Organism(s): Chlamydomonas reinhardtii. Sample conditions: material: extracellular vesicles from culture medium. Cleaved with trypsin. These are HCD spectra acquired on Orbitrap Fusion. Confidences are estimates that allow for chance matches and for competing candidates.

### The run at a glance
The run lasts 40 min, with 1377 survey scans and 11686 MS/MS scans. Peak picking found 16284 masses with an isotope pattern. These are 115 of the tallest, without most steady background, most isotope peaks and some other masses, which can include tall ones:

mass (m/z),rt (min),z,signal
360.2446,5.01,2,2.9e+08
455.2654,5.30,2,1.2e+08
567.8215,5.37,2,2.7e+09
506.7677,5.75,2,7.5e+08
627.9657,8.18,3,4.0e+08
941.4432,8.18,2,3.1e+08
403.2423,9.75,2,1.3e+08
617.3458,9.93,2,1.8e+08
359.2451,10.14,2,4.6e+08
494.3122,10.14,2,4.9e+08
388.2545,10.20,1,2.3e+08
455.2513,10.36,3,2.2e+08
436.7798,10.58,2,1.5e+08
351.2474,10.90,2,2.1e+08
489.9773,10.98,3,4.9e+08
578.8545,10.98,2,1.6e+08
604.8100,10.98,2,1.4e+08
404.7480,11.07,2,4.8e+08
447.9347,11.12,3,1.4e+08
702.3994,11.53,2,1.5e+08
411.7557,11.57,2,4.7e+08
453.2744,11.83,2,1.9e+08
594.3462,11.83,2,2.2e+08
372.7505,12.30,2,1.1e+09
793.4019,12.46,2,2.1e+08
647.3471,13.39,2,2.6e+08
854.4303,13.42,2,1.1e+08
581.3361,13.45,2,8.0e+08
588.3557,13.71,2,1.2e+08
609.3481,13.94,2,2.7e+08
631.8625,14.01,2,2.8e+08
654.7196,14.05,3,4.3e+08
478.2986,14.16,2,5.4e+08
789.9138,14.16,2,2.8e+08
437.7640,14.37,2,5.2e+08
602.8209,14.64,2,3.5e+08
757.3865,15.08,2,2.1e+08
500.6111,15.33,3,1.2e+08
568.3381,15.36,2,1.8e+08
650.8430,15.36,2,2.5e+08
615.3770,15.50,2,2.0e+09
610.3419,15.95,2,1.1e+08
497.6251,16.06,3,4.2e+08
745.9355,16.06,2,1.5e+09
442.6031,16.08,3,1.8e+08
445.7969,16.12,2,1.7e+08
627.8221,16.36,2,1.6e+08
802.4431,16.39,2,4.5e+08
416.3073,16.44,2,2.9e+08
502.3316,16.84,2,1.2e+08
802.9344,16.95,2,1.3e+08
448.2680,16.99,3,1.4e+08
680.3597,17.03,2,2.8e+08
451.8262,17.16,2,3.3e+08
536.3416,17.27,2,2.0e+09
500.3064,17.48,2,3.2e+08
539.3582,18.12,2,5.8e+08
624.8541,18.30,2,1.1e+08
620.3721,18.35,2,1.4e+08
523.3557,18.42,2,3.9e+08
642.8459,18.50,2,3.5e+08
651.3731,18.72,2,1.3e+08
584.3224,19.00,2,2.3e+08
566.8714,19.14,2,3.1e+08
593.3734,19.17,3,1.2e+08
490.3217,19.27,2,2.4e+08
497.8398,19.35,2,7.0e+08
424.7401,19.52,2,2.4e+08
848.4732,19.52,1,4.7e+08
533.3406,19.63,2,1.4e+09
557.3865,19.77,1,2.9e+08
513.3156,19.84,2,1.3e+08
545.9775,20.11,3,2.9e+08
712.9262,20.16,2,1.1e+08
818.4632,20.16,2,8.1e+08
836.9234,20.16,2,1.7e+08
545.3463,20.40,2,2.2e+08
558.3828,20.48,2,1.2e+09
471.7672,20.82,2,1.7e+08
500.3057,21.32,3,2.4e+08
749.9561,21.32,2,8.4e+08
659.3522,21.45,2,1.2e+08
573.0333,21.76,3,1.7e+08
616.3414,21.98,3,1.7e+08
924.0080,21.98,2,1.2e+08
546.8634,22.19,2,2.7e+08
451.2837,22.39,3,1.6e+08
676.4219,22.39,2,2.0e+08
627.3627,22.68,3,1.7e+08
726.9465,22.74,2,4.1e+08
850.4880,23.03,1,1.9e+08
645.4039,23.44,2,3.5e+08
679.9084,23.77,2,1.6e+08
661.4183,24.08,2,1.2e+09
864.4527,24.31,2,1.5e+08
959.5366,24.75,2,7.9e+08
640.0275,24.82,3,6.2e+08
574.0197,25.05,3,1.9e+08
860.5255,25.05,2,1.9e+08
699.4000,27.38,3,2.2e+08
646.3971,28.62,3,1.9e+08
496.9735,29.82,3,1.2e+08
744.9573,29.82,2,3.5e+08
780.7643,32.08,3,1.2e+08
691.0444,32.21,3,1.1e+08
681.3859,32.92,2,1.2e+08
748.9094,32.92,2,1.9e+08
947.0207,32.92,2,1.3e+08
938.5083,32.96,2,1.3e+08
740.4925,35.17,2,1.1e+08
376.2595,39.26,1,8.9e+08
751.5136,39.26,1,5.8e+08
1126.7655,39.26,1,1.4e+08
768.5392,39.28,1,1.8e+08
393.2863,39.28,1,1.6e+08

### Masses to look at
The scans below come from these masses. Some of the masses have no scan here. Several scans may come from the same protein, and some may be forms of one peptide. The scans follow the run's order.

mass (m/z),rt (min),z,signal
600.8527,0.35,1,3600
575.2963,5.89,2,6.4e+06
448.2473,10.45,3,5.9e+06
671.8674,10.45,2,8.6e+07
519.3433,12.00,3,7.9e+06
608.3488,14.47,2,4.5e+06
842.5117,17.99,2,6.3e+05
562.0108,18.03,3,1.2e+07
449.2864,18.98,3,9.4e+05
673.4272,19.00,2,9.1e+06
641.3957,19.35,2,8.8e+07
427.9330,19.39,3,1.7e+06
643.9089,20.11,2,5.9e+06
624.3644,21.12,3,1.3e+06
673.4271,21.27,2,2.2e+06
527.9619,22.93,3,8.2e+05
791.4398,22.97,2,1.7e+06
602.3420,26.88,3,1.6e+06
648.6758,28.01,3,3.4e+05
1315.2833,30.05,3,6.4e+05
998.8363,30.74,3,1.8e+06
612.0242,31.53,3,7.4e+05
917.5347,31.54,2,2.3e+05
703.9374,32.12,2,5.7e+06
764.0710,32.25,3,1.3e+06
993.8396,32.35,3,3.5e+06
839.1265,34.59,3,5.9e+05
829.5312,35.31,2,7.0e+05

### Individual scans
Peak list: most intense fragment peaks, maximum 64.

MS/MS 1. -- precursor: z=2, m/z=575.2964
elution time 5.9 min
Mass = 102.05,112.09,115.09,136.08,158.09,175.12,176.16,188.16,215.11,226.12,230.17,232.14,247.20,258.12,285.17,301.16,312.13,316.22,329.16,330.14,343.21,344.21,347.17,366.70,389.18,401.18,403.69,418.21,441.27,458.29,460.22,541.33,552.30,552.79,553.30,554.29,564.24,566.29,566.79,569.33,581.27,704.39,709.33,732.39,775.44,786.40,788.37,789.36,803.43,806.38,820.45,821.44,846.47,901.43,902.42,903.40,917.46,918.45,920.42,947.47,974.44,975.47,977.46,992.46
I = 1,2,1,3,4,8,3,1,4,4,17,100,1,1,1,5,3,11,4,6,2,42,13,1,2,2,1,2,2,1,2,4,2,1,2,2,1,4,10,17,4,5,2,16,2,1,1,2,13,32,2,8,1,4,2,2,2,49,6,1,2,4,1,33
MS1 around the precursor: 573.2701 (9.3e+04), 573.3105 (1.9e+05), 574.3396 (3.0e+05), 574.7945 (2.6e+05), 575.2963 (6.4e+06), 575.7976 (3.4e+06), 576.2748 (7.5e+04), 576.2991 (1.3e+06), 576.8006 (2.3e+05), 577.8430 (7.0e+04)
Best hit: (tmt)-NPQYAN(deam)GR (high, 99%)
Source protein: Carbonic anhydrase 1 (CAH1, P20507)
Fragment annotation:
112.09: imm R-NH3
136.08: imm Y
158.09: y1-NH3
175.12: y1
215.11: y2-NH3
226.12: PQ internal
230.17: intact tag
232.14: y2
316.22: a1
329.16: y3-H2O
330.14: y3-NH3
344.21: b1
347.17: y3
389.18: PQY internal
401.18: y4-NH3
403.69: y7²⁺
418.21: y4
441.27: b2
460.22: PQYA internal
541.33: a3
552.30: b3-NH3
564.24: y5-NH3
566.29: p-H2O²⁺
566.79: p-NH3²⁺
569.33: b3
581.27: y5
704.39: a4
709.33: y6
732.39: b4
775.44: a5
786.40: b5-NH3
789.36: y7-NH3
803.43: b5
806.38: y7
901.43: b6-NH3
918.45: b6
947.47: a7
975.47: b7

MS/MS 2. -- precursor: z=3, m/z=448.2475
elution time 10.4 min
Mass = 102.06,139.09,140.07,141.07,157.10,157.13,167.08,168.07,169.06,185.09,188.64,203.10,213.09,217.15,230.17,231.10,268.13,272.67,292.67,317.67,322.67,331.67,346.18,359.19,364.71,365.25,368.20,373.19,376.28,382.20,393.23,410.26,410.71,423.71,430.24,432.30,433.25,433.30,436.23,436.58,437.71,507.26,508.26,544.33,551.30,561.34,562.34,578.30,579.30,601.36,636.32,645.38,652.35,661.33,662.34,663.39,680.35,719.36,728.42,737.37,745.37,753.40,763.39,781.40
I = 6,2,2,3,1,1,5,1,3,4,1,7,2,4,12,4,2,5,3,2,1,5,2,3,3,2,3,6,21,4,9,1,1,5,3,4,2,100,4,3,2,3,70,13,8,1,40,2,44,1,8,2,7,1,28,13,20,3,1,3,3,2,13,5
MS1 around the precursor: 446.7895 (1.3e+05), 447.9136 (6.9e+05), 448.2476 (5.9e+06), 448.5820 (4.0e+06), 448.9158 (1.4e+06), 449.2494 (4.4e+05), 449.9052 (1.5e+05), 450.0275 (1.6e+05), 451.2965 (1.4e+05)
Best hit: (tmt)-YDATTEGK(tmt) (high, 99%)
Source protein: Fructose-bisphosphate aldolase 1, chloroplastic (ALDCHL, Q42690)
Fragment annotation:
102.06: imm E
185.09: TT-H2O internal
188.64: y1²⁺
203.10: TT internal
213.09: TE-H2O internal
217.15: y2²⁺
230.17: intact tag
231.10: TE internal
272.67: y3-H2O²⁺
376.28: y1
393.23: b1
433.30: y2
508.26: b2
544.33: y3-H2O
551.30: a3
562.34: y3
579.30: b3
645.38: y4-H2O
652.35: a4
662.34: b4-H2O
663.39: y4
680.35: b4
753.40: a5
763.39: b5-H2O
781.40: b5

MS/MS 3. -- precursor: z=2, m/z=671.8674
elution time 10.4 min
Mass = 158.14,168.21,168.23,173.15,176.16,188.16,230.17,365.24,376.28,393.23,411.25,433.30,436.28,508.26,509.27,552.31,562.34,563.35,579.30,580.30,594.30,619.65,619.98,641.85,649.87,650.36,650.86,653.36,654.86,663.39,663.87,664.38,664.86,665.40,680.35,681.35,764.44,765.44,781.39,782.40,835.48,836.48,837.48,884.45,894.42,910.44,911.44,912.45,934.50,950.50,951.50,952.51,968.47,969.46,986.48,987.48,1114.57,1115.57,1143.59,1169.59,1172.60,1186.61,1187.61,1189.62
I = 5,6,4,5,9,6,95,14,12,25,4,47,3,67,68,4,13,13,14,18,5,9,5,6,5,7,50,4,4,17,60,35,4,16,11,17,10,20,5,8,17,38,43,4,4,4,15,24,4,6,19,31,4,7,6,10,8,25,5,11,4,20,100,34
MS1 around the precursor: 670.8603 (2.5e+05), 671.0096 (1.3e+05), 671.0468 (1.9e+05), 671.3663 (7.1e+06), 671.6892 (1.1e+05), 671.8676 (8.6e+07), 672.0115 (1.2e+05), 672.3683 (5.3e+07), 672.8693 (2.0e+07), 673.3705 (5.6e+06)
The same neutral mass as scan 2, at another charge and at about the same time. The peaks in common include that scan's b2, b3, b4, b5, y1, y2, y3 and y4.
Best hit: (tmt)-YDATTEGK(tmt) (high, 99%)
Source protein: Fructose-bisphosphate aldolase 1, chloroplastic (ALDCHL, Q42690)
Fragment annotation:
230.17: intact tag
365.24: a1
376.28: y1
393.23: b1
433.30: y2
508.26: b2
562.34: y3
579.30: b3
663.39: y4
680.35: b4
764.44: y5
781.39: b5
835.48: y6
910.44: b6
950.50: y7

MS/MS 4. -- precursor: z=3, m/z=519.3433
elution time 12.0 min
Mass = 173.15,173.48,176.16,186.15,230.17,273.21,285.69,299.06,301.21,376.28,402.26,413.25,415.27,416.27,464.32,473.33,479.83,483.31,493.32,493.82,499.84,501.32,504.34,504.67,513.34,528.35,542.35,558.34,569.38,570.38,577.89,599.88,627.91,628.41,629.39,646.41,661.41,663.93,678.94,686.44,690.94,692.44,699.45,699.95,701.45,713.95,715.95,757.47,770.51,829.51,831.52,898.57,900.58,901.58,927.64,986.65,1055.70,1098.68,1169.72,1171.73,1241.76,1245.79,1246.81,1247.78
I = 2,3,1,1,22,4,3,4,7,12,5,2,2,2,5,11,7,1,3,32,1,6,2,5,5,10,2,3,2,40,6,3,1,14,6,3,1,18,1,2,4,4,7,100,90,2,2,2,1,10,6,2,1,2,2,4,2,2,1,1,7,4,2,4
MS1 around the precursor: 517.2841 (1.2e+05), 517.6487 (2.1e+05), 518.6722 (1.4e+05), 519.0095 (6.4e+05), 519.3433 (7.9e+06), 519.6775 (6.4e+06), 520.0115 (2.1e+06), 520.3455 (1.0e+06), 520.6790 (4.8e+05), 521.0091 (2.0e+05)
Best hit: (tmt)-ATVGAK(tmt)PPK(tmt) (high, 99%)
Source protein: C2 domain-containing protein (CHLRE_03g170150v5, A0A2K3DX01)
Fragment annotation:
230.17: intact tag
273.21: a1
285.69: y3²⁺
301.21: b1
376.28: y1
402.26: b2
464.32: y4²⁺
473.33: y2
483.31: b3-H2O
493.82: b6²⁺
499.84: y5²⁺
501.32: b3
513.34: p-H2O³⁺
528.35: y6²⁺
542.35: b7²⁺
558.34: b4
569.38: y7-NH3²⁺
570.38: y3
577.89: y7²⁺
628.41: y8²⁺
629.39: b5
927.64: y4
986.65: b6
1055.70: y6

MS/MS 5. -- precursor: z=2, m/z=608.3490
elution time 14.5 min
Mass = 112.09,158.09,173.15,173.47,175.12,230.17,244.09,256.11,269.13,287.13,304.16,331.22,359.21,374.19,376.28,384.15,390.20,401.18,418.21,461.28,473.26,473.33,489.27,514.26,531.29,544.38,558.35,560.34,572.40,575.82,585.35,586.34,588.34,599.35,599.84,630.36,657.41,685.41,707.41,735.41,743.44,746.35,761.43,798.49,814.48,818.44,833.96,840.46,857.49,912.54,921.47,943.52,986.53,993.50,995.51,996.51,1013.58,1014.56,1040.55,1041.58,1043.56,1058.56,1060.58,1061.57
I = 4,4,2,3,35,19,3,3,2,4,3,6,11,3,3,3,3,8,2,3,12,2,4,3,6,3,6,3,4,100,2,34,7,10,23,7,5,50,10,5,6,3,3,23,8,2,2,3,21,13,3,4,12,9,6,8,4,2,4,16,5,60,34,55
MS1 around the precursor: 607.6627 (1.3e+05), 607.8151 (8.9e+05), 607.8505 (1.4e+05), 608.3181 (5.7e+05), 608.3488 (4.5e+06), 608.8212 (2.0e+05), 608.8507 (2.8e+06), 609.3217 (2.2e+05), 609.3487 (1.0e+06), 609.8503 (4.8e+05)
Best hit: (tmt)-ENLVINER (high, 99%)
Source protein: ENTH domain-containing protein (CHLRE_09g393136v5, A0A2K3DEC1)
Fragment annotation:
112.09: imm R-NH3
158.09: y1-NH3
175.12: y1
230.17: intact tag
244.09: NE internal
287.13: y2-NH3
304.16: y2
331.22: a1
359.21: b1
401.18: y3-NH3
418.21: y3
473.26: b2
514.26: y4-NH3
531.29: y4
558.35: a3
586.34: b3
599.35: p-H2O²⁺
599.84: p-NH3²⁺
630.36: y5
657.41: a4
685.41: b4
743.44: y6
798.49: b5
840.46: y7-NH3
857.49: y7
912.54: b6
1013.58: a7
1041.58: b7

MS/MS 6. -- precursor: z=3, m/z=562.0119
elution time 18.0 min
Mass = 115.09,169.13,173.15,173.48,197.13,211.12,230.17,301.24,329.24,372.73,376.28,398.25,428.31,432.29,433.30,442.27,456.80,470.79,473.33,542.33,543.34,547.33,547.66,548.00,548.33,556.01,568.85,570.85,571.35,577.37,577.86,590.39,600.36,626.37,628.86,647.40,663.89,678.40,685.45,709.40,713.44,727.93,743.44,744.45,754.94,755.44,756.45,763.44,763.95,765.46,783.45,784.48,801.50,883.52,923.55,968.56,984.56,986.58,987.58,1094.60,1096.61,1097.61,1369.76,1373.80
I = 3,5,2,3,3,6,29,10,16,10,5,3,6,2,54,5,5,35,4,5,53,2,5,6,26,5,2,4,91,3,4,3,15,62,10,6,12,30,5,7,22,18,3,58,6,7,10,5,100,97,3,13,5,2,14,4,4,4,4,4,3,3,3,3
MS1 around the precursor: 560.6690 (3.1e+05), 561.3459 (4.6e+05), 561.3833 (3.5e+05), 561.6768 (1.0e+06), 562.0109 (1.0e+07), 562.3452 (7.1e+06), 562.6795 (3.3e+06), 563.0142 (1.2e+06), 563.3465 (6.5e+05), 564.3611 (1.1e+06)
Best hit: (tmt)-VVDGLARPVDGK(tmt) (high, 99%)
Source protein: ATP synthase subunit alpha, chloroplastic (atpA, P26526)
Fragment annotation:
169.13: PV-CO internal
197.13: PV internal
230.17: intact tag
301.24: a1
329.24: b1
372.73: y5²⁺
376.28: y1
398.25: GLAR internal
428.31: b2
433.30: y2
442.27: y6-NH3²⁺
470.79: b7²⁺
543.34: b3
548.33: y3
556.01: p-H2O³⁺
568.85: b9²⁺
571.35: y9²⁺
600.36: b4
626.37: b10²⁺
628.86: y10²⁺
647.40: y4
678.40: y11²⁺
685.45: a5
713.44: b5
744.45: y5
784.48: b6
883.52: y6-NH3
923.55: b7-NH3

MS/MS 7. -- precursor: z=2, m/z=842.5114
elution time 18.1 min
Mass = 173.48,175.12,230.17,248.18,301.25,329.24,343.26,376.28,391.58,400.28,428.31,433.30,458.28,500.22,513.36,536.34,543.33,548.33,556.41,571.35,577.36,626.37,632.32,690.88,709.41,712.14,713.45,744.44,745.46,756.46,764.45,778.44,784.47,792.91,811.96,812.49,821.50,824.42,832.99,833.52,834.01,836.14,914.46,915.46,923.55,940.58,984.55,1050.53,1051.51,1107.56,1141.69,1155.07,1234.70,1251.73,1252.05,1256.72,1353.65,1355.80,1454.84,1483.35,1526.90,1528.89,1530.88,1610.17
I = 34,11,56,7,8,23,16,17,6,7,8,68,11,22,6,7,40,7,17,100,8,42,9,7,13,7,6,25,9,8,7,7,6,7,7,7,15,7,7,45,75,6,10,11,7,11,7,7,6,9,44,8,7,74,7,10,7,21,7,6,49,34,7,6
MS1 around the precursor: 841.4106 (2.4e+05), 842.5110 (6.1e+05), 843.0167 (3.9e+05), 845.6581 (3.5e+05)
Same neutral mass as scan 6, in a different charge state and at about the same time. The peaks in common include that scan's b5, b6, b10²⁺, y1, y2, y3, y5 and y9²⁺.
Best hit: (tmt)-VVDGLARPVDGK(tmt) (high, 99%)
Source protein: ATP synthase subunit alpha, chloroplastic (atpA, P26526)
Fragment annotation:
230.17: intact tag
301.25: a1
329.24: b1
376.28: y1
428.31: b2
433.30: y2
543.33: b3
548.33: y3
571.35: y9²⁺
626.37: b10²⁺
713.45: b5
744.44: y5
784.47: b6
833.52: p-H2O²⁺
834.01: p-NH3²⁺
923.55: b7-NH3
940.58: b7
1141.69: y9
1234.70: b10-NH3
1251.73: b10
1256.72: y10
1355.80: y11

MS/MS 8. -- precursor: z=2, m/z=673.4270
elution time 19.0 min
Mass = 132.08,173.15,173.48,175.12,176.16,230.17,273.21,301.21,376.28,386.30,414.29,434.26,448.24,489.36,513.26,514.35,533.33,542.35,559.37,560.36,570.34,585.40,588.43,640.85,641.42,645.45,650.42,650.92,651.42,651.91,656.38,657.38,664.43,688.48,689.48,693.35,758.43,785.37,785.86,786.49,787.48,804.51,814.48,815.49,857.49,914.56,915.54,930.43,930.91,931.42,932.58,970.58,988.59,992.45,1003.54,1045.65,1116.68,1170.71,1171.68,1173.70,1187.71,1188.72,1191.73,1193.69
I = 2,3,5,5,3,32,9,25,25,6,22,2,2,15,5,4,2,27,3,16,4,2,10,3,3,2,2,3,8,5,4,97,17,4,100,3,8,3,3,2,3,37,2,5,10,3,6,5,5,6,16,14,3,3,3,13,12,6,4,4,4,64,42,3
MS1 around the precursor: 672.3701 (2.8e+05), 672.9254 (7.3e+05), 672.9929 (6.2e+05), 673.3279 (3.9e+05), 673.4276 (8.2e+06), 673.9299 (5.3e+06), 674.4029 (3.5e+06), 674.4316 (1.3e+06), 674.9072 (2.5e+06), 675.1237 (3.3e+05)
Best hit: (tmt)-ALQN(deam)TVLK(tmt) (high, 99%)
Source protein: Fructose-bisphosphate aldolase 1, chloroplastic (ALDCHL, Q42690)
Fragment annotation:
230.17: intact tag
273.21: a1
301.21: b1
376.28: y1
386.30: a2
414.29: b2
489.36: y2
514.35: a3
542.35: b3
588.43: y3
657.38: b4
664.43: p-H2O²⁺
689.48: y4
758.43: b5
786.49: y5-H2O
787.48: y5-NH3
804.51: y5
857.49: b6
914.56: y6-H2O
915.54: y6-NH3
970.58: b7
1045.65: y7

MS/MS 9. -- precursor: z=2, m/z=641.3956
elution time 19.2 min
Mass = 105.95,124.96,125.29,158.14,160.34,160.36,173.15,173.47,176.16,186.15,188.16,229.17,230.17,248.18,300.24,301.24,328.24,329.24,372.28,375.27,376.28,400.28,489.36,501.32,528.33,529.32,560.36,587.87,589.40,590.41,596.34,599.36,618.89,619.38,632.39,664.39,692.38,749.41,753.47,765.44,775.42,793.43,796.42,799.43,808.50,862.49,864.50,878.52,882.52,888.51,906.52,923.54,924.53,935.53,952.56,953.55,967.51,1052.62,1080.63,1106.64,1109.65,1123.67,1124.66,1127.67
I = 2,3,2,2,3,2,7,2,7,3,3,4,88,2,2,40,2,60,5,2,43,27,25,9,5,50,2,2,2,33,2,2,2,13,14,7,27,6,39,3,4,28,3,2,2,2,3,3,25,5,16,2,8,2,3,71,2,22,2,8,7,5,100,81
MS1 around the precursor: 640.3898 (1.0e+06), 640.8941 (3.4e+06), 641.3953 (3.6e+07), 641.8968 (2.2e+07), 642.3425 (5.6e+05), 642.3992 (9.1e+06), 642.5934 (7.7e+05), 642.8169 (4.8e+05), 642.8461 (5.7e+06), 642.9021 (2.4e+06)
Best hit: (tmt)-VAEYTLK(tmt) (high, 99%)
Source protein: Fructose-bisphosphate aldolase 1, chloroplastic (ALDCHL, Q42690)
Fragment annotation:
230.17: intact tag
301.24: a1
329.24: b1
372.28: a2
376.28: y1
400.28: b2
489.36: y2
501.32: a3
529.32: b3
590.41: y3
632.39: p-H2O²⁺
664.39: a4
692.38: b4
753.47: y4
765.44: a5
775.42: b5-H2O
793.43: b5
864.50: y5-H2O
878.52: a6
882.52: y5
888.51: b6-H2O
906.52: b6
953.55: y6

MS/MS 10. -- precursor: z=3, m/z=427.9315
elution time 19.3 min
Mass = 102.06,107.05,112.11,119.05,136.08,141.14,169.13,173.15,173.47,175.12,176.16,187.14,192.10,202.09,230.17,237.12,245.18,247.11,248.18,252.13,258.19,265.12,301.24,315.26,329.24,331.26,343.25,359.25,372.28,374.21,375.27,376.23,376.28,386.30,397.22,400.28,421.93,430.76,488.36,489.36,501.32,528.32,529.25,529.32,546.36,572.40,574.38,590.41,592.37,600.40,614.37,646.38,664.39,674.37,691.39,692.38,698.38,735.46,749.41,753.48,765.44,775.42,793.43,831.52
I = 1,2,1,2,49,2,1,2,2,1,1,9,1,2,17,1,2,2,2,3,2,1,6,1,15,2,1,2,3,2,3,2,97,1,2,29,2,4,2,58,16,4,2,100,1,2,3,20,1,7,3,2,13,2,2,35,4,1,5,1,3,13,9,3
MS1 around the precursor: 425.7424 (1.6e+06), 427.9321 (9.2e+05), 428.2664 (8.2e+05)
The same neutral mass as scan 9, at another charge and at about the same time. The peaks in common include that scan's b2, b3, b4, b5, y1, y2, y3 and y4.
Best hit: (tmt)-VAEYTLK(tmt) (high, 99%)
Source protein: Fructose-bisphosphate aldolase 1, chloroplastic (ALDCHL, Q42690)
Fragment annotation:
102.06: imm E
136.08: imm Y
230.17: intact tag
237.12: YT-CO internal
245.18: y2²⁺
247.11: YT-H2O internal
265.12: YT internal
301.24: a1
329.24: b1
359.25: y1-NH3
372.28: a2
376.28: y1
400.28: b2
421.93: p-H2O³⁺
489.36: y2
501.32: a3
529.32: b3
572.40: y3-H2O
590.41: y3
664.39: a4
674.37: b4-H2O
692.38: b4
735.46: y4-H2O
753.48: y4
765.44: a5
775.42: b5-H2O
793.43: b5

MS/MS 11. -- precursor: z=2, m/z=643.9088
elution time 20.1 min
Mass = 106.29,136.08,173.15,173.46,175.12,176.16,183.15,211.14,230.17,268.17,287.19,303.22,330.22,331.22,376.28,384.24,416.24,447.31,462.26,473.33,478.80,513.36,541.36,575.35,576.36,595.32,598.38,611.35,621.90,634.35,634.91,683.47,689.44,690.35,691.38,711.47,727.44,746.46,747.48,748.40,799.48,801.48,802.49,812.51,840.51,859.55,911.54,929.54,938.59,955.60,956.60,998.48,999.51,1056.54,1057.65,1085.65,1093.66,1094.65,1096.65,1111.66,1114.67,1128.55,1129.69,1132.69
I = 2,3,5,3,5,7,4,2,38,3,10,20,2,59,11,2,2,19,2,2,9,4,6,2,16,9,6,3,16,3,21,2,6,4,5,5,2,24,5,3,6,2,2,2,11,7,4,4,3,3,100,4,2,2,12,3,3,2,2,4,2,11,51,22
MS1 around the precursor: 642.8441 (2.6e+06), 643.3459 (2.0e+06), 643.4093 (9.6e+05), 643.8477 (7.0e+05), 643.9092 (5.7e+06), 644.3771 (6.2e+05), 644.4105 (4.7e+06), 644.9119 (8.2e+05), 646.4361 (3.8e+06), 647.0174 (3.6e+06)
Best hit: (tmt)-TPLGLEAK(tmt) (high, 99%)
Source protein: adenylate kinase (CHLRE_12g557600v5, A0A2K3D5Q3)
Fragment annotation:
183.15: PL-CO internal
211.14: PL internal
230.17: intact tag
268.17: PLG internal
303.22: a1
331.22: b1
376.28: y1
447.31: y2
478.80: y7²⁺
513.36: a3
541.36: b3
576.36: y3
598.38: b4
634.91: p-H2O²⁺
683.47: a5
689.44: y4
711.47: b5
746.46: y5
812.51: a6
840.51: b6
859.55: y6
911.54: b7
938.59: y7-H2O
956.60: y7

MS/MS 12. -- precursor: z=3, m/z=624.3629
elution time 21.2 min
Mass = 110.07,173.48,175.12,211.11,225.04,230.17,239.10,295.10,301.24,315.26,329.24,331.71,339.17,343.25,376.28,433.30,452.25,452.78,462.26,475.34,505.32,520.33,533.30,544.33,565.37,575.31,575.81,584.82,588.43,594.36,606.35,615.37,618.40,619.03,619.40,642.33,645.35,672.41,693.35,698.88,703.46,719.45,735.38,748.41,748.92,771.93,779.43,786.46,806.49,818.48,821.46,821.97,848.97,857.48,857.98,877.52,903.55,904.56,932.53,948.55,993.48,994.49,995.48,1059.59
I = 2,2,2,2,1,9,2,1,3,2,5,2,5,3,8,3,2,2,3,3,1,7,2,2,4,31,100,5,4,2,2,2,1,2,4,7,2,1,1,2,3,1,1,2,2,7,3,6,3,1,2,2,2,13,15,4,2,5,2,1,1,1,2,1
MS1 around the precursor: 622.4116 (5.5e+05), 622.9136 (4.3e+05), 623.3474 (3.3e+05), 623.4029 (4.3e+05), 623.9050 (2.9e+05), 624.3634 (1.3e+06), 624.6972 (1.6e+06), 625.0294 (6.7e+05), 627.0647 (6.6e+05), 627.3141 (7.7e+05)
Best hit: (tmt)-VPRPPYNDDLVK(tmt) (high, 99%)
Source protein: Proton pump-interactor 1 (CHLRE_03g194350v5, A0A2K3DYI3)
Fragment annotation:
230.17: intact tag
301.24: a1
329.24: b1
331.71: b4-NH3²⁺
376.28: y1
475.34: y2
565.37: b3-NH3
575.81: b8-H2O²⁺
584.82: b8²⁺
588.43: y3
642.33: b9²⁺
645.35: y9²⁺
698.88: b10²⁺
703.46: y4
748.41: b11²⁺
771.93: y11²⁺
818.48: y5
932.53: y6

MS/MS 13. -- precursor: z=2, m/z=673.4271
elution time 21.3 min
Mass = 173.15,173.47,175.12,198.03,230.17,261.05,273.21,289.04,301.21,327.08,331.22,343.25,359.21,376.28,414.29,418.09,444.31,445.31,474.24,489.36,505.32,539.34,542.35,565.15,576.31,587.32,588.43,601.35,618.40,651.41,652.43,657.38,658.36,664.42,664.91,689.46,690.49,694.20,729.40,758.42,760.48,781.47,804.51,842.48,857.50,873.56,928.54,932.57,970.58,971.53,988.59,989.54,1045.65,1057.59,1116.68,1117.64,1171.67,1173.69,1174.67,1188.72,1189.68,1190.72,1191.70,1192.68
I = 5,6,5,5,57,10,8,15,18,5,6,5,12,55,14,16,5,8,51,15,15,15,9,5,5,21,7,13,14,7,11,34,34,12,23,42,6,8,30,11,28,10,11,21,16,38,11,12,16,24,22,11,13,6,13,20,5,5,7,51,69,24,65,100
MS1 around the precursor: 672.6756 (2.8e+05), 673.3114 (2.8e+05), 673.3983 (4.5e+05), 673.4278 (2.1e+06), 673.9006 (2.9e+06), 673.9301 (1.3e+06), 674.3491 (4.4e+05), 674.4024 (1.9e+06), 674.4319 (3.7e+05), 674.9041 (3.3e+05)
Same precursor as scan 8, but 2 min later. Recurring here: that scan's b5, b6, b7, y1, y2, y3, y5 and y7.
Best hit: (tmt)-ALQN(deam)TVLK(tmt) (high, 99%)
Source protein: Fructose-bisphosphate aldolase 1, chloroplastic (ALDCHL, Q42690)
Fragment annotation:
230.17: intact tag
273.21: a1
301.21: b1
376.28: y1
414.29: b2
489.36: y2
542.35: b3
588.43: y3
657.38: b4
664.42: p-H2O²⁺
664.91: p-NH3²⁺
758.42: b5
804.51: y5
857.50: b6
932.57: y6
970.58: b7
1045.65: y7

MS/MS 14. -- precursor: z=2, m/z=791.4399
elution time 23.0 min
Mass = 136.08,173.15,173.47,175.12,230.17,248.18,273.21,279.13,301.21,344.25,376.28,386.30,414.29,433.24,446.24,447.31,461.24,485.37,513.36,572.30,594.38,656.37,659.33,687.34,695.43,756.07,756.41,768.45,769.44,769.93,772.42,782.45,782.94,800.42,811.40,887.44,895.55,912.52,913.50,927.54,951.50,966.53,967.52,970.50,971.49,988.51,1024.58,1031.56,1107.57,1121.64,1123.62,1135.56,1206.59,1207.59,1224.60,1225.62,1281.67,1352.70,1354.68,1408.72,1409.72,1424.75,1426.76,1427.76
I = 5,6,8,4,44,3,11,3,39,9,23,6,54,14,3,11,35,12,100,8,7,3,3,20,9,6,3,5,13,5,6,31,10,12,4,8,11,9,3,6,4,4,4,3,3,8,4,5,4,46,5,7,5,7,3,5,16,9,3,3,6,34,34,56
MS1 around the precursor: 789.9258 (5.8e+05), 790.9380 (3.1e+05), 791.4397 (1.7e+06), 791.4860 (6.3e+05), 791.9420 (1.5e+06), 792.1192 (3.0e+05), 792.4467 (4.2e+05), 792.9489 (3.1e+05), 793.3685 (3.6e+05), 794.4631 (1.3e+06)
Best hit: (tmt)-AC(cam)PELSTFAK(tmt) (high, 99%)
Source protein: FAS1 domain-containing protein (CHLRE_02g095130v5, A0A2K3E1V7)
Fragment annotation:
230.17: intact tag
273.21: a1
301.21: b1
376.28: y1
433.24: a2
447.31: y2
461.24: b2
594.38: y3
687.34: b4
695.43: y4
772.42: a5
782.45: y5
782.94: p-NH3²⁺
800.42: b5
887.44: b6
895.55: y6
970.50: b7-H2O
988.51: b7
1024.58: y7
1107.57: a8
1121.64: y8
1135.56: b8
1206.59: b9
1207.59: b9 13C
1281.67: y9

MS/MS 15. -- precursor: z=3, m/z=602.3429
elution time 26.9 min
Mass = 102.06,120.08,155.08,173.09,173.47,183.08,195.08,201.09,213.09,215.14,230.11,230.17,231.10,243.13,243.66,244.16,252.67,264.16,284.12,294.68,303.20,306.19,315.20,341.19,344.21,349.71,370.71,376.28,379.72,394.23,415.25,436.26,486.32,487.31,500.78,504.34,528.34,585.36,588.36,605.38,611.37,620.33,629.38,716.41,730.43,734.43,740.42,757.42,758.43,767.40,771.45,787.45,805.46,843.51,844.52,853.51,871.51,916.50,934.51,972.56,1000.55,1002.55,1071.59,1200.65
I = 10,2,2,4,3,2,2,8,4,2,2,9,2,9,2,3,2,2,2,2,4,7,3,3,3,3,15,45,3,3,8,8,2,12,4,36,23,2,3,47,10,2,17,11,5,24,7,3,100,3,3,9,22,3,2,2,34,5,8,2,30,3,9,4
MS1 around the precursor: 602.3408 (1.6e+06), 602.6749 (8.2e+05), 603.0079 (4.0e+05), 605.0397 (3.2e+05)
Best hit: (tmt)-NALTELEAETQK(tmt) (high, 99%)
Source protein: Proton pump-interactor 1 (CHLRE_03g194350v5, A0A2K3DYI3)
Fragment annotation:
102.06: imm E
173.09: EA-CO internal
183.08: EA-H2O internal
201.09: EA internal
213.09: TE-H2O internal
215.14: LT internal
230.11: TQ internal
230.17: intact tag
231.10: TE internal
243.13: EL internal
244.16: y2-NH3²⁺
252.67: y2²⁺
294.68: y3-NH3²⁺
303.20: y3²⁺
344.21: b1
376.28: y1
394.23: y5-H2O²⁺
415.25: b2
486.32: y2-H2O
487.31: y2-NH3
504.34: y2
528.34: b3
588.36: y3-NH3
605.38: y3
611.37: b4-H2O
629.38: b4
716.41: y4-H2O
730.43: a5
734.43: y4
740.42: b5-H2O
758.43: b5
787.45: y5-H2O
805.46: y5
853.51: b6-H2O
871.51: b6
916.50: y6-H2O
934.51: y6
972.56: a7
1000.55: b7
1071.59: b8

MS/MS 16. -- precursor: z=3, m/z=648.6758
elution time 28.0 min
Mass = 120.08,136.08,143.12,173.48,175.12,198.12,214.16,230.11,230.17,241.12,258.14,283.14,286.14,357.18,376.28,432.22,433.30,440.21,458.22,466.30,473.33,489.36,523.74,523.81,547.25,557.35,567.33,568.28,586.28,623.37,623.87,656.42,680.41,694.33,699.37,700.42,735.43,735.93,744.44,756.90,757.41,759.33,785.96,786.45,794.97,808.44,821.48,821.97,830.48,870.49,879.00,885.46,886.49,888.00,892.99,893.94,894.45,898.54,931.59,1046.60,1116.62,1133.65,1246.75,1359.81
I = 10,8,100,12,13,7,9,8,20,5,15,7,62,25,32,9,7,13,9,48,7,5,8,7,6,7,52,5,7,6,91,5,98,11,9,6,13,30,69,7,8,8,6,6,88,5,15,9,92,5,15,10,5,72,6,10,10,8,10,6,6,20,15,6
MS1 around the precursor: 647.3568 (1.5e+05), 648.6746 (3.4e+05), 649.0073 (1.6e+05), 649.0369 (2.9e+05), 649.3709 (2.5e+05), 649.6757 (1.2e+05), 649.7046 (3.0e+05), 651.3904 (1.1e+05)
Best hit: (tmt)-IVDVLEMRPN(deam)DAADR (medium, 65%)
Source protein: Carbonic anhydrase 1 (CAH1, P20507), if the peptide is right
Fragment annotation:
175.12: y1
230.17: intact tag
432.22: y4
458.22: y8²⁺
523.74: y9²⁺
547.25: y5
557.35: b3
656.42: b4
694.33: y12²⁺
756.90: b11²⁺
759.33: y7
885.46: b14²⁺
898.54: b6

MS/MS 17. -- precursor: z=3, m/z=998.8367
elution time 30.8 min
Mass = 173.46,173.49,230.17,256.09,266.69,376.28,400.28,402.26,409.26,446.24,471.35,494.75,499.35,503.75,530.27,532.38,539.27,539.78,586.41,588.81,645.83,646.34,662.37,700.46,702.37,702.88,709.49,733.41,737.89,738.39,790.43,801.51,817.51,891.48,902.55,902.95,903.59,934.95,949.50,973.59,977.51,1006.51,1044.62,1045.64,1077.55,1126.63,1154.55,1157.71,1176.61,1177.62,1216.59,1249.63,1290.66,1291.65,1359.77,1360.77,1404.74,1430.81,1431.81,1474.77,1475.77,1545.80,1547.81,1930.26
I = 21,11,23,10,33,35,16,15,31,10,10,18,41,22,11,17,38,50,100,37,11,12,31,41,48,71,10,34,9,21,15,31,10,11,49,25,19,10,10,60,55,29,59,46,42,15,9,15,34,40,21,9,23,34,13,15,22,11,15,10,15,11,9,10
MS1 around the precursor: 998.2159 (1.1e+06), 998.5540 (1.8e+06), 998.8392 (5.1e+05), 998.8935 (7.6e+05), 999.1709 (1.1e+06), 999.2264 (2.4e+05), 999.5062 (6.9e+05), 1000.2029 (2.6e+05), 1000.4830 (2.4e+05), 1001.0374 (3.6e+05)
Best hit: (tmt)-GLVPLSNTN(deam)GESWC(cam)M(ox)GLDGLDK(tmt)R (low, 40%)
Source protein: Fructose-bisphosphate aldolase 1, chloroplastic (ALDCHL, Q42690), if the peptide is right
Fragment annotation:
230.17: intact tag
266.69: y2²⁺
400.28: b2
409.26: y5²⁺
471.35: a3
499.35: b3
532.38: y2
709.49: b5
817.51: y5
902.95: y14-CH4SO²⁺
934.95: y14²⁺
977.51: p-CH4SO³⁺
1126.63: b9

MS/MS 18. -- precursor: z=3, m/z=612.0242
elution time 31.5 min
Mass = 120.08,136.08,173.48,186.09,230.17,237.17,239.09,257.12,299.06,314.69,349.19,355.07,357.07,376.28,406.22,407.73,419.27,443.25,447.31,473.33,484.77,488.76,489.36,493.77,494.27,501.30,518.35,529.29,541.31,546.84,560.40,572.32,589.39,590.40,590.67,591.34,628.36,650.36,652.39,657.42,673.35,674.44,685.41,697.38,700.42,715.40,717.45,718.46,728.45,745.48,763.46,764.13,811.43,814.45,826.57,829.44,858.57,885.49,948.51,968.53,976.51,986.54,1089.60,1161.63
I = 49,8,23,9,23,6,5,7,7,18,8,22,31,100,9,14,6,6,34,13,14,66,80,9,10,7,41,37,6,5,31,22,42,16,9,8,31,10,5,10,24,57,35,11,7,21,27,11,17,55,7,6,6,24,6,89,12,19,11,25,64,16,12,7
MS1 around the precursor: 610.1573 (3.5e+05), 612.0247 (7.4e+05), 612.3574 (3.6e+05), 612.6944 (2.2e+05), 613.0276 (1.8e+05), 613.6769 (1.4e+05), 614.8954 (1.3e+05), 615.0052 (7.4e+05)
Best hit: (tmt)-GNQVSNFLANAIK(tmt) (high, 99%)
Source protein: Uncharacterized protein (CHLRE_03g146167v5, A8J2X8)
Fragment annotation:
120.08: imm F
186.09: AN internal
230.17: intact tag
257.12: ANA internal
376.28: y1
489.36: y2
501.30: a3
529.29: b3
560.40: y3
628.36: b4
657.42: y4-NH3
674.44: y4
697.38: b5-H2O
715.40: b5
728.45: y5-NH3
745.48: y5
811.43: b6-H2O
829.44: b6
858.57: y6
948.51: a7
976.51: b7
1089.60: b8

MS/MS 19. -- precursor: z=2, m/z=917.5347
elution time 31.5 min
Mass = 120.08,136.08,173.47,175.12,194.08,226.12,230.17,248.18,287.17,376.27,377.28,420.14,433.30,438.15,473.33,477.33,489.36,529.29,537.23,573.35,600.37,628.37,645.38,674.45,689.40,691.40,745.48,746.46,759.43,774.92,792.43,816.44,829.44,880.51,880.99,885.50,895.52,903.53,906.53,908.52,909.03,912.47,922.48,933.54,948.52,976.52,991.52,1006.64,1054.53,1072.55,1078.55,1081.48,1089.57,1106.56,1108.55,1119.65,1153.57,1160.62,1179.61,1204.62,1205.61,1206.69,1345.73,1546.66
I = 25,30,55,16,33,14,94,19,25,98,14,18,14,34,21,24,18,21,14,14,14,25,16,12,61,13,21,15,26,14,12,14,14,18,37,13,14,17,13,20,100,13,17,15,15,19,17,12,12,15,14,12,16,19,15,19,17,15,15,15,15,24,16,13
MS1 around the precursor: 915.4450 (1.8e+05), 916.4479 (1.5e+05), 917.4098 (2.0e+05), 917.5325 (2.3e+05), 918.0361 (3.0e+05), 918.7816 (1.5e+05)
The same neutral mass as scan 18, in a different charge state and at about the same time. Shared peaks include that scan's b3, b4, b6, b7, y1, y2, y4 and y5.
Best hit: (tmt)-GNQVSNFLANAIK(tmt) (high, 99%)
Source protein: Uncharacterized protein (CHLRE_03g146167v5, A8J2X8)
Fragment annotation:
120.08: imm F
230.17: intact tag
376.27: y1
489.36: y2
529.29: b3
600.37: a4
628.37: b4
674.45: y4
745.48: y5
829.44: b6
908.52: p-H2O²⁺
909.03: p-NH3²⁺
976.52: b7
1072.55: b8-NH3
1160.62: b9
1206.69: y9
1345.73: b11

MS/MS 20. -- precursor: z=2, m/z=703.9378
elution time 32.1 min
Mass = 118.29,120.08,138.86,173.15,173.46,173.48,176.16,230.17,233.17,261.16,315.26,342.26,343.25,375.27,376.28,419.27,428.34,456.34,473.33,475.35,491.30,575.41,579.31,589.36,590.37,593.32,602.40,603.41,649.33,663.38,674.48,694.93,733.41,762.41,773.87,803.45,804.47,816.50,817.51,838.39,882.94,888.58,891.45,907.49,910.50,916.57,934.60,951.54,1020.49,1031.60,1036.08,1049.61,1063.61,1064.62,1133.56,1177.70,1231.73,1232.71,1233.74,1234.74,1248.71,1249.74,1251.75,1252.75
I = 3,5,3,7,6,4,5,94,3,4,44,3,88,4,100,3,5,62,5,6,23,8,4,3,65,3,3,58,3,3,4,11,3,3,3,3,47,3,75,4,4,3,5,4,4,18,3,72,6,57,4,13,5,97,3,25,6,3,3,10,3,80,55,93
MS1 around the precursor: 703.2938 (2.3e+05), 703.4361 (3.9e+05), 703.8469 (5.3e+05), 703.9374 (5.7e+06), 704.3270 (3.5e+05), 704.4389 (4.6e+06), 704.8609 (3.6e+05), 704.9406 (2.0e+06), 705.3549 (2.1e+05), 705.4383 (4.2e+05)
Best hit: (tmt)-ILFVDVDK(tmt) (high, 99%)
Source protein: C2 domain-containing protein (CHLRE_03g170150v5, A0A2K3DX01)
Fragment annotation:
120.08: imm F
230.17: intact tag
233.17: LF-CO internal
261.16: LF internal
315.26: a1
343.25: b1
376.28: y1
428.34: a2
456.34: b2
491.30: y2
575.41: a3
590.37: y3
603.41: b3
694.93: p-H2O²⁺
804.47: y5
817.51: b5
888.58: a6
916.57: b6
951.54: y6
1031.60: b7
1064.62: y7

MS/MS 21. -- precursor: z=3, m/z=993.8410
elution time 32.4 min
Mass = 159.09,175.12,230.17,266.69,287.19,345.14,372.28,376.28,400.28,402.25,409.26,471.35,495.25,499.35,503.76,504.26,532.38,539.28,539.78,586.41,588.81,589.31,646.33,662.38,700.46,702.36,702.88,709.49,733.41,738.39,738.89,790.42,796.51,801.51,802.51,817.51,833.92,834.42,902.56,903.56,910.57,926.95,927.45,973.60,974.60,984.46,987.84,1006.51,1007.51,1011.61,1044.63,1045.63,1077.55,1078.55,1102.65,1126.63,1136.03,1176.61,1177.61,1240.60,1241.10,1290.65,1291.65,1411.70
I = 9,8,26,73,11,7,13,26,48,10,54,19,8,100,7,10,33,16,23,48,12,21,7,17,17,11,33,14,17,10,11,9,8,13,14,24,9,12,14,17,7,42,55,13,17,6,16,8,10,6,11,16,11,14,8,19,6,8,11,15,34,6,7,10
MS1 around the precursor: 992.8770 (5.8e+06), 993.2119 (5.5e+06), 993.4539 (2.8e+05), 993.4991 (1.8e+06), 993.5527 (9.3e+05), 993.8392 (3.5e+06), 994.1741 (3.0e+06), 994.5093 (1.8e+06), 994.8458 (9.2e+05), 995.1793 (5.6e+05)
Best hit: (tmt)-GLVPLSNTN(deam)GESWC(cam)MGLDGLDK(tmt)R as its M+1 isotope (fairly high, 90%)
Source protein: Fructose-bisphosphate aldolase 1, chloroplastic (ALDCHL, Q42690)
Fragment annotation:
159.09: imm W
175.12: y1
230.17: intact tag
266.69: y2²⁺
287.19: b1
372.28: a2
400.28: b2
409.26: y5²⁺
471.35: a3
499.35: b3
532.38: y2
709.49: b5
796.51: b6
817.51: y5
833.92: y12²⁺
834.42: y12²⁺ 13C
926.95: y14²⁺
927.45: y14²⁺ 13C
984.46: y15²⁺
987.84: p-NH3³⁺
1011.61: b8
1045.63: y7
1102.65: y8
1126.63: b9
1240.60: y20²⁺
1241.10: y20²⁺ 13C

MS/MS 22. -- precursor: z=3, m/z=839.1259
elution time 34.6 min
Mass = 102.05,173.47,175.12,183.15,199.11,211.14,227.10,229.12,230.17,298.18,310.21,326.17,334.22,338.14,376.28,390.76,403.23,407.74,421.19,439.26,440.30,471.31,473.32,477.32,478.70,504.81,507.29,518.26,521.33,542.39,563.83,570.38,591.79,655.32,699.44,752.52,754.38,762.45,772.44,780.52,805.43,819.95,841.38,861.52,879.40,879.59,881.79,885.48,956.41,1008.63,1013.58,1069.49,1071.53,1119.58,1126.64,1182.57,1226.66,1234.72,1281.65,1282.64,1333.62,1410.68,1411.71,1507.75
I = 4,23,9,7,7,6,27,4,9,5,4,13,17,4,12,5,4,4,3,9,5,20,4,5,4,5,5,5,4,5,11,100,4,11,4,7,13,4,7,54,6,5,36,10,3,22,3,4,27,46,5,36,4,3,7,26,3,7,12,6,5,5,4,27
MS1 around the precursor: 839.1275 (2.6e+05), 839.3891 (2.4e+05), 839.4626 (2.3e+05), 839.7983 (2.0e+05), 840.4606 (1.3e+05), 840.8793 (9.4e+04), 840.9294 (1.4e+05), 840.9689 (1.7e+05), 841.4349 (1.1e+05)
Best hit: (tmt)-AGLVPIVEPEVLLDGEHDIDR (high, 99%)
Source protein: Fructose-bisphosphate aldolase 1, chloroplastic (ALDCHL, Q42690)
Fragment annotation:
102.05: imm E
175.12: y1
183.15: PI-CO internal
199.11: EP-CO internal
211.14: PI internal
227.10: EP internal
229.12: VE internal
230.17: intact tag
310.21: LVP internal
326.17: VEP internal
403.23: y3
421.19: y7²⁺
439.26: PIVE internal
471.31: b3
478.70: y8²⁺
518.26: y4
542.39: a4
570.38: b4
591.79: y10²⁺
655.32: y5
752.52: a6
754.38: y13²⁺
780.52: b6
841.38: y7
879.59: b7
956.41: y8
1008.63: b8
1069.49: y9
1182.57: y10
1234.72: b10
1281.65: y11
1410.68: y12
1507.75: y13

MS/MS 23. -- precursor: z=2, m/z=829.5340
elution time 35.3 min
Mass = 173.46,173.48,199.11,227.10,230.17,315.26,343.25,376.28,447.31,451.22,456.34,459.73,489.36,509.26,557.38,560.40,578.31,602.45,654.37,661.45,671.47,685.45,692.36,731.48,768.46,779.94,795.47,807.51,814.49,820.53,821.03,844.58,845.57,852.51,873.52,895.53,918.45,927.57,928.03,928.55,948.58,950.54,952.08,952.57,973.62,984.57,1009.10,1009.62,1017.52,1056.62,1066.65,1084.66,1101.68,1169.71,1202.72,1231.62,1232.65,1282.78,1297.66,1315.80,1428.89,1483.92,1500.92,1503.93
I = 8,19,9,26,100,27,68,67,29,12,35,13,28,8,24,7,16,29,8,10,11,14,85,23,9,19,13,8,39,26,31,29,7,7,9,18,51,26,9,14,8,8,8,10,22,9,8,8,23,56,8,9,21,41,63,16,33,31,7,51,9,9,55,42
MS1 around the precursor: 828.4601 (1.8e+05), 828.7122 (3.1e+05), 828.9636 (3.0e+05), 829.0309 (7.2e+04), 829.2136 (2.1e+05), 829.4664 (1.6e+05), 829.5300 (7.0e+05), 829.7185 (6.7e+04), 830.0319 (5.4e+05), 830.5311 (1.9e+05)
Best hit: (tmt)-IITQELELLK(tmt) (high, 99%)
Source protein: Clathrin/coatomer adaptor adaptin-like N-terminal domain-containing protein (CHLRE_06g310000v5, A0A2K3DRS2)
Fragment annotation:
230.17: intact tag
315.26: a1
343.25: b1
376.28: y1
456.34: b2
489.36: y2
557.38: b3
602.45: y3
685.45: b4
731.48: y4
814.49: b5
820.53: p-H2O²⁺
821.03: p-NH3²⁺
844.58: y5
927.57: b6
973.62: y6
1056.62: b7
1084.66: y7-NH3
1101.68: y7
1169.71: b8
1202.72: y8
1282.78: b9
1315.80: y9

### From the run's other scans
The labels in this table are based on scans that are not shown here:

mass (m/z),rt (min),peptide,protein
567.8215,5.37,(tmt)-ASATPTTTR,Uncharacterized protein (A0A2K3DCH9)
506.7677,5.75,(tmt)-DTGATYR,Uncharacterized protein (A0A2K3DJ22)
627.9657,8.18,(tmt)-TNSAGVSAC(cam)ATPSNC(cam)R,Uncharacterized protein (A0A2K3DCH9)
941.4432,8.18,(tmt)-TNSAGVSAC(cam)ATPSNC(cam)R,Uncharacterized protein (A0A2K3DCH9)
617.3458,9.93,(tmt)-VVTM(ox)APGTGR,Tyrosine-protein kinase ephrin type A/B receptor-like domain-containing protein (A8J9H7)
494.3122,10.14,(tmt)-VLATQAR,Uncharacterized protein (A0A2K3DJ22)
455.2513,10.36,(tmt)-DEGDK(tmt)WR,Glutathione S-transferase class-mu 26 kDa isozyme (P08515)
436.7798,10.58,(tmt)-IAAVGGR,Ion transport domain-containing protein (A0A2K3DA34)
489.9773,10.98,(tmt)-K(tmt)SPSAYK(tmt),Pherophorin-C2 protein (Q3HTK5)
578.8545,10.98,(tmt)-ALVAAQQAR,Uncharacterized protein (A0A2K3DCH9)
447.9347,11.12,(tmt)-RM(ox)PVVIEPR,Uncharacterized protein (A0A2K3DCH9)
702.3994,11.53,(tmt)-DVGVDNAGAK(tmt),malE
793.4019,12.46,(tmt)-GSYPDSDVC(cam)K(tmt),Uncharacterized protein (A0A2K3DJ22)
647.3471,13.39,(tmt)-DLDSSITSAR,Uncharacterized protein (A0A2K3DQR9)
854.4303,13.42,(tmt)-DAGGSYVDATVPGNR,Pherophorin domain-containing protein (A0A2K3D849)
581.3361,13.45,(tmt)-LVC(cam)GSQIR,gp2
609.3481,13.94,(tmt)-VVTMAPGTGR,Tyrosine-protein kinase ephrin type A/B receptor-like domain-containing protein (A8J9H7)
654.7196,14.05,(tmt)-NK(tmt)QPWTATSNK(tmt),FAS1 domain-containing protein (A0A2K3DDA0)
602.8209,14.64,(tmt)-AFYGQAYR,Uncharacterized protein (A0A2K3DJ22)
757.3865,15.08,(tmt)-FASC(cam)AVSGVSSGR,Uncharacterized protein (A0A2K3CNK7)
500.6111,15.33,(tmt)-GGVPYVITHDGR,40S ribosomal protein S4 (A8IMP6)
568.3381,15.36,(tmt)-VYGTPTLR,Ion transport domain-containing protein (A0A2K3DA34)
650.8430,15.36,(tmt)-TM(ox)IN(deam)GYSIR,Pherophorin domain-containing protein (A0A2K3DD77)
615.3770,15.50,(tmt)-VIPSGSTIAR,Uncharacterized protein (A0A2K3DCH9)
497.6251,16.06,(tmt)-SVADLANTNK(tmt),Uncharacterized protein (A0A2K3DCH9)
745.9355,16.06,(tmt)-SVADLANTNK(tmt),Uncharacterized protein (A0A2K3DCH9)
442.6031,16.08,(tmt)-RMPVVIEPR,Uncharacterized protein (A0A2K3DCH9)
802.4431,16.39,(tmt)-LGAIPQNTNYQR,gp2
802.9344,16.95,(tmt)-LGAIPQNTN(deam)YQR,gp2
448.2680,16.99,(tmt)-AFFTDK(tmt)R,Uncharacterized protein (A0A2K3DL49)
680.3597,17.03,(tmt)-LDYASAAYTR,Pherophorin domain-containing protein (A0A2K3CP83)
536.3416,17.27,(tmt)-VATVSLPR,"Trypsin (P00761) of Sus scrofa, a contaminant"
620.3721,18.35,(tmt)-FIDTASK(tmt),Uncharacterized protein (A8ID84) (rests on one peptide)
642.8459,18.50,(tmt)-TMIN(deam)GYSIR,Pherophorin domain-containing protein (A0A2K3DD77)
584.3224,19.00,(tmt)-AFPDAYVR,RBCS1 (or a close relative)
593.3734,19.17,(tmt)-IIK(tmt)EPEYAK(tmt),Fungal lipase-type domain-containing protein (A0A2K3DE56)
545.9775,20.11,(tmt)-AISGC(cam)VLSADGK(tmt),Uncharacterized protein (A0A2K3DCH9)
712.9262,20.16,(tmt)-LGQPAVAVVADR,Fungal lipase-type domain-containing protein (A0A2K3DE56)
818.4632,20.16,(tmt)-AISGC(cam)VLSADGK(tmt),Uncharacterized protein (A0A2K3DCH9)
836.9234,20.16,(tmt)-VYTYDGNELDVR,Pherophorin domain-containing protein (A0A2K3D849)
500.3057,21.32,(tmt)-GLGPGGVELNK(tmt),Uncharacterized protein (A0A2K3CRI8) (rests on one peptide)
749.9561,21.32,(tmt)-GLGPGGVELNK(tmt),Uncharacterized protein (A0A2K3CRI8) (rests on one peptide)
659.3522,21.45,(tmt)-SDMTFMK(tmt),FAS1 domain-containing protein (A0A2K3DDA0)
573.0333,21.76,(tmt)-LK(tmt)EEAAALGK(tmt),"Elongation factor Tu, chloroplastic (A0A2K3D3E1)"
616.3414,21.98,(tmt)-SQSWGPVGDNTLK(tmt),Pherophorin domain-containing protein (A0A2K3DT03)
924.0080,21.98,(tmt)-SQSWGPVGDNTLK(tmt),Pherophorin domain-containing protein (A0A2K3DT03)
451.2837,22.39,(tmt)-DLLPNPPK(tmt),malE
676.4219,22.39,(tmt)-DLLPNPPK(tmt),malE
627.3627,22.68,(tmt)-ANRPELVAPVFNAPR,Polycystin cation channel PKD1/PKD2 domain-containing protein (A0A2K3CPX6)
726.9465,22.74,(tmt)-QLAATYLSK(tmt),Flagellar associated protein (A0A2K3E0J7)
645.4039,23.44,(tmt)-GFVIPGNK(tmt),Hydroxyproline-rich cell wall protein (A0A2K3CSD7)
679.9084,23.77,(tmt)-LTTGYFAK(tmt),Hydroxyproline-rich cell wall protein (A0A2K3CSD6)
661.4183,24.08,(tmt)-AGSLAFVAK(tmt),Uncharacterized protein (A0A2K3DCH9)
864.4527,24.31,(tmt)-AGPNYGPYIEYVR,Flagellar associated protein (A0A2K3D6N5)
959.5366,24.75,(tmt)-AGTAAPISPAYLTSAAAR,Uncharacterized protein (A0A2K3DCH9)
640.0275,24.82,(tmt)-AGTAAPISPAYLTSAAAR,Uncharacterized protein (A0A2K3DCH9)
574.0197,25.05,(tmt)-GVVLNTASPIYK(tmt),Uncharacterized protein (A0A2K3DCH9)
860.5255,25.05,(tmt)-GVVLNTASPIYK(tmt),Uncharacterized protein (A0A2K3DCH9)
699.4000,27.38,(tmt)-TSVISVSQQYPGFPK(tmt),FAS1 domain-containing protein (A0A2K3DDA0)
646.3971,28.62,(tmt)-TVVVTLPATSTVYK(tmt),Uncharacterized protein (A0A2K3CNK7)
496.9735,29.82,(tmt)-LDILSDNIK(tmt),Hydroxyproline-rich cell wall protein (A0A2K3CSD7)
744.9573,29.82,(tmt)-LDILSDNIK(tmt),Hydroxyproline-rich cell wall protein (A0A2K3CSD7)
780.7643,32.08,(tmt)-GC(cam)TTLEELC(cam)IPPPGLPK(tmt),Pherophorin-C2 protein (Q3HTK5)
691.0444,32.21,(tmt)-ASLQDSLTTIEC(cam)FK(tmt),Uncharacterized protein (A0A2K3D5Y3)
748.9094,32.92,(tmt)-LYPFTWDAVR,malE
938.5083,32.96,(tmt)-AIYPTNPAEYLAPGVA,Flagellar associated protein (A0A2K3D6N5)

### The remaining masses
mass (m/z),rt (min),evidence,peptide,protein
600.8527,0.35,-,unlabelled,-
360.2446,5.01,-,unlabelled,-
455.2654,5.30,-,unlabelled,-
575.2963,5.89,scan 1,(tmt)-NPQYAN(deam)GR,CAH1
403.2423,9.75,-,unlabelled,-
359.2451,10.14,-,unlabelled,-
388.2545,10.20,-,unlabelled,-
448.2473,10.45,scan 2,(tmt)-YDATTEGK(tmt),ALDCHL
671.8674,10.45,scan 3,(tmt)-YDATTEGK(tmt),ALDCHL
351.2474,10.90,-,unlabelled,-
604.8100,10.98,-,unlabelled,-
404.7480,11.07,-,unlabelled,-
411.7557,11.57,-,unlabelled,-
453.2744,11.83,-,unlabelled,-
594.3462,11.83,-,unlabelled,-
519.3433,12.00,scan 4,(tmt)-ATVGAK(tmt)PPK(tmt),C2 domain-containing protein (A0A2K3DX01)
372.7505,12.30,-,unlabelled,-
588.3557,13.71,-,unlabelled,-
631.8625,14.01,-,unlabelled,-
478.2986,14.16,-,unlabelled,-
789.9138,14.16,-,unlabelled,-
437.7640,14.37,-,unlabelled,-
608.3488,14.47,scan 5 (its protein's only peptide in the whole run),(tmt)-ENLVINER,ENTH domain-containing protein (A0A2K3DEC1) (rests on one peptide)
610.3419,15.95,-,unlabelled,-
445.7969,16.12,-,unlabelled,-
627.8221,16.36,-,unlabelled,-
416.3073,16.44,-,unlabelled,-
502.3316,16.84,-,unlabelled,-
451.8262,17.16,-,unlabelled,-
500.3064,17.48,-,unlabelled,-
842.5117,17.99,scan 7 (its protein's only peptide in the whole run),(tmt)-VVDGLARPVDGK(tmt),atpA (rests on one peptide)
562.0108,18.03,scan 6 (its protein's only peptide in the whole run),(tmt)-VVDGLARPVDGK(tmt),atpA (rests on one peptide)
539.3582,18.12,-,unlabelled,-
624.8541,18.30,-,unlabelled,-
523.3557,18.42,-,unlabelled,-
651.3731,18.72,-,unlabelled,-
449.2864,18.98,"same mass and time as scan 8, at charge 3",(tmt)-ALQN(deam)TVLK(tmt),ALDCHL
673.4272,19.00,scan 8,(tmt)-ALQN(deam)TVLK(tmt),ALDCHL
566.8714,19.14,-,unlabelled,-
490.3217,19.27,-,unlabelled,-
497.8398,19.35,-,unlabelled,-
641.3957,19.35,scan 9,(tmt)-VAEYTLK(tmt),ALDCHL
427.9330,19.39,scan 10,(tmt)-VAEYTLK(tmt),ALDCHL
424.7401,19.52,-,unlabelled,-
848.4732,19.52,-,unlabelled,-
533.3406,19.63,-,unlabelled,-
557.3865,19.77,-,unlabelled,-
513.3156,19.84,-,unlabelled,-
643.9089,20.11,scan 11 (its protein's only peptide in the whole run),(tmt)-TPLGLEAK(tmt),adenylate kinase (A0A2K3D5Q3) (rests on one peptide)
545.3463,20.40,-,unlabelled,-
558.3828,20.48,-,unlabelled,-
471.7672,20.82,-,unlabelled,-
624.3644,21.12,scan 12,(tmt)-VPRPPYNDDLVK(tmt),Proton pump-interactor 1 (A0A2K3DYI3)
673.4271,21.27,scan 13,(tmt)-ALQN(deam)TVLK(tmt),ALDCHL
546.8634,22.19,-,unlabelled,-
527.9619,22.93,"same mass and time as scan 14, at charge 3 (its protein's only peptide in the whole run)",(tmt)-AC(cam)PELSTFAK(tmt),FAS1 domain-containing protein (A0A2K3E1V7) (rests on one peptide)
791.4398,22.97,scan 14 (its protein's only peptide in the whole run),(tmt)-AC(cam)PELSTFAK(tmt),FAS1 domain-containing protein (A0A2K3E1V7) (rests on one peptide)
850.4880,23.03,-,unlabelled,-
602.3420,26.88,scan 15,(tmt)-NALTELEAETQK(tmt),Proton pump-interactor 1 (A0A2K3DYI3)
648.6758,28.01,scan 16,(tmt)-IVDVLEMRPN(deam)DAADR (uncertain),"CAH1, if the peptide is right"
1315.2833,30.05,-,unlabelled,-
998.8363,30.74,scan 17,(tmt)-GLVPLSNTN(deam)GESWC(cam)M(ox)GLDGLDK(tmt)R (only a guess),"ALDCHL, if the peptide is right"
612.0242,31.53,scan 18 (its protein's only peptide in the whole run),(tmt)-GNQVSNFLANAIK(tmt),Uncharacterized protein (A8J2X8) (rests on one peptide)
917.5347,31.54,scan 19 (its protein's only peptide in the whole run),(tmt)-GNQVSNFLANAIK(tmt),Uncharacterized protein (A8J2X8) (rests on one peptide)
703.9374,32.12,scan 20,(tmt)-ILFVDVDK(tmt),C2 domain-containing protein (A0A2K3DX01)
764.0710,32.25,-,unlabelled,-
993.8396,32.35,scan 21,(tmt)-GLVPLSNTN(deam)GESWC(cam)MGLDGLDK(tmt)R as its M+1 isotope,ALDCHL
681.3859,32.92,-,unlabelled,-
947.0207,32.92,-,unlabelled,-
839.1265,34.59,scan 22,(tmt)-AGLVPIVEPEVLLDGEHDIDR,ALDCHL
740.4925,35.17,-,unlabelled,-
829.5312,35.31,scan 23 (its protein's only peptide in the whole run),(tmt)-IITQELELLK(tmt),Clathrin/coatomer adaptor adaptin-like N-terminal domain-containing protein (A0A2K3DRS2) (rests on one peptide)
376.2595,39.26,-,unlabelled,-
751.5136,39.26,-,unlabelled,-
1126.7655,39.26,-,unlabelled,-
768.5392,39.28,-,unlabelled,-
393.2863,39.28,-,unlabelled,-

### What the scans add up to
- Scans 2, 3, 8, 9, 10, 13, 21 and 22: 5 peptides of Fructose-bisphosphate aldolase 1, chloroplastic (ALDCHL, Q42690). These scans cover residues 129-151, 197-217, 265-271, 319-326 and 357-364 of its 377 residues. Scan 17 may belong here too.
- Scans 4 and 20: 2 peptides of C2 domain-containing protein (CHLRE_03g170150v5, A0A2K3DX01). These scans cover residues 28-35 and 361-369 of its 645 residues.
- Scans 12 and 15: 2 peptides of Proton pump-interactor 1 (CHLRE_03g194350v5, A0A2K3DYI3). These scans cover residues 70-81 and 214-225 of its 652 residues.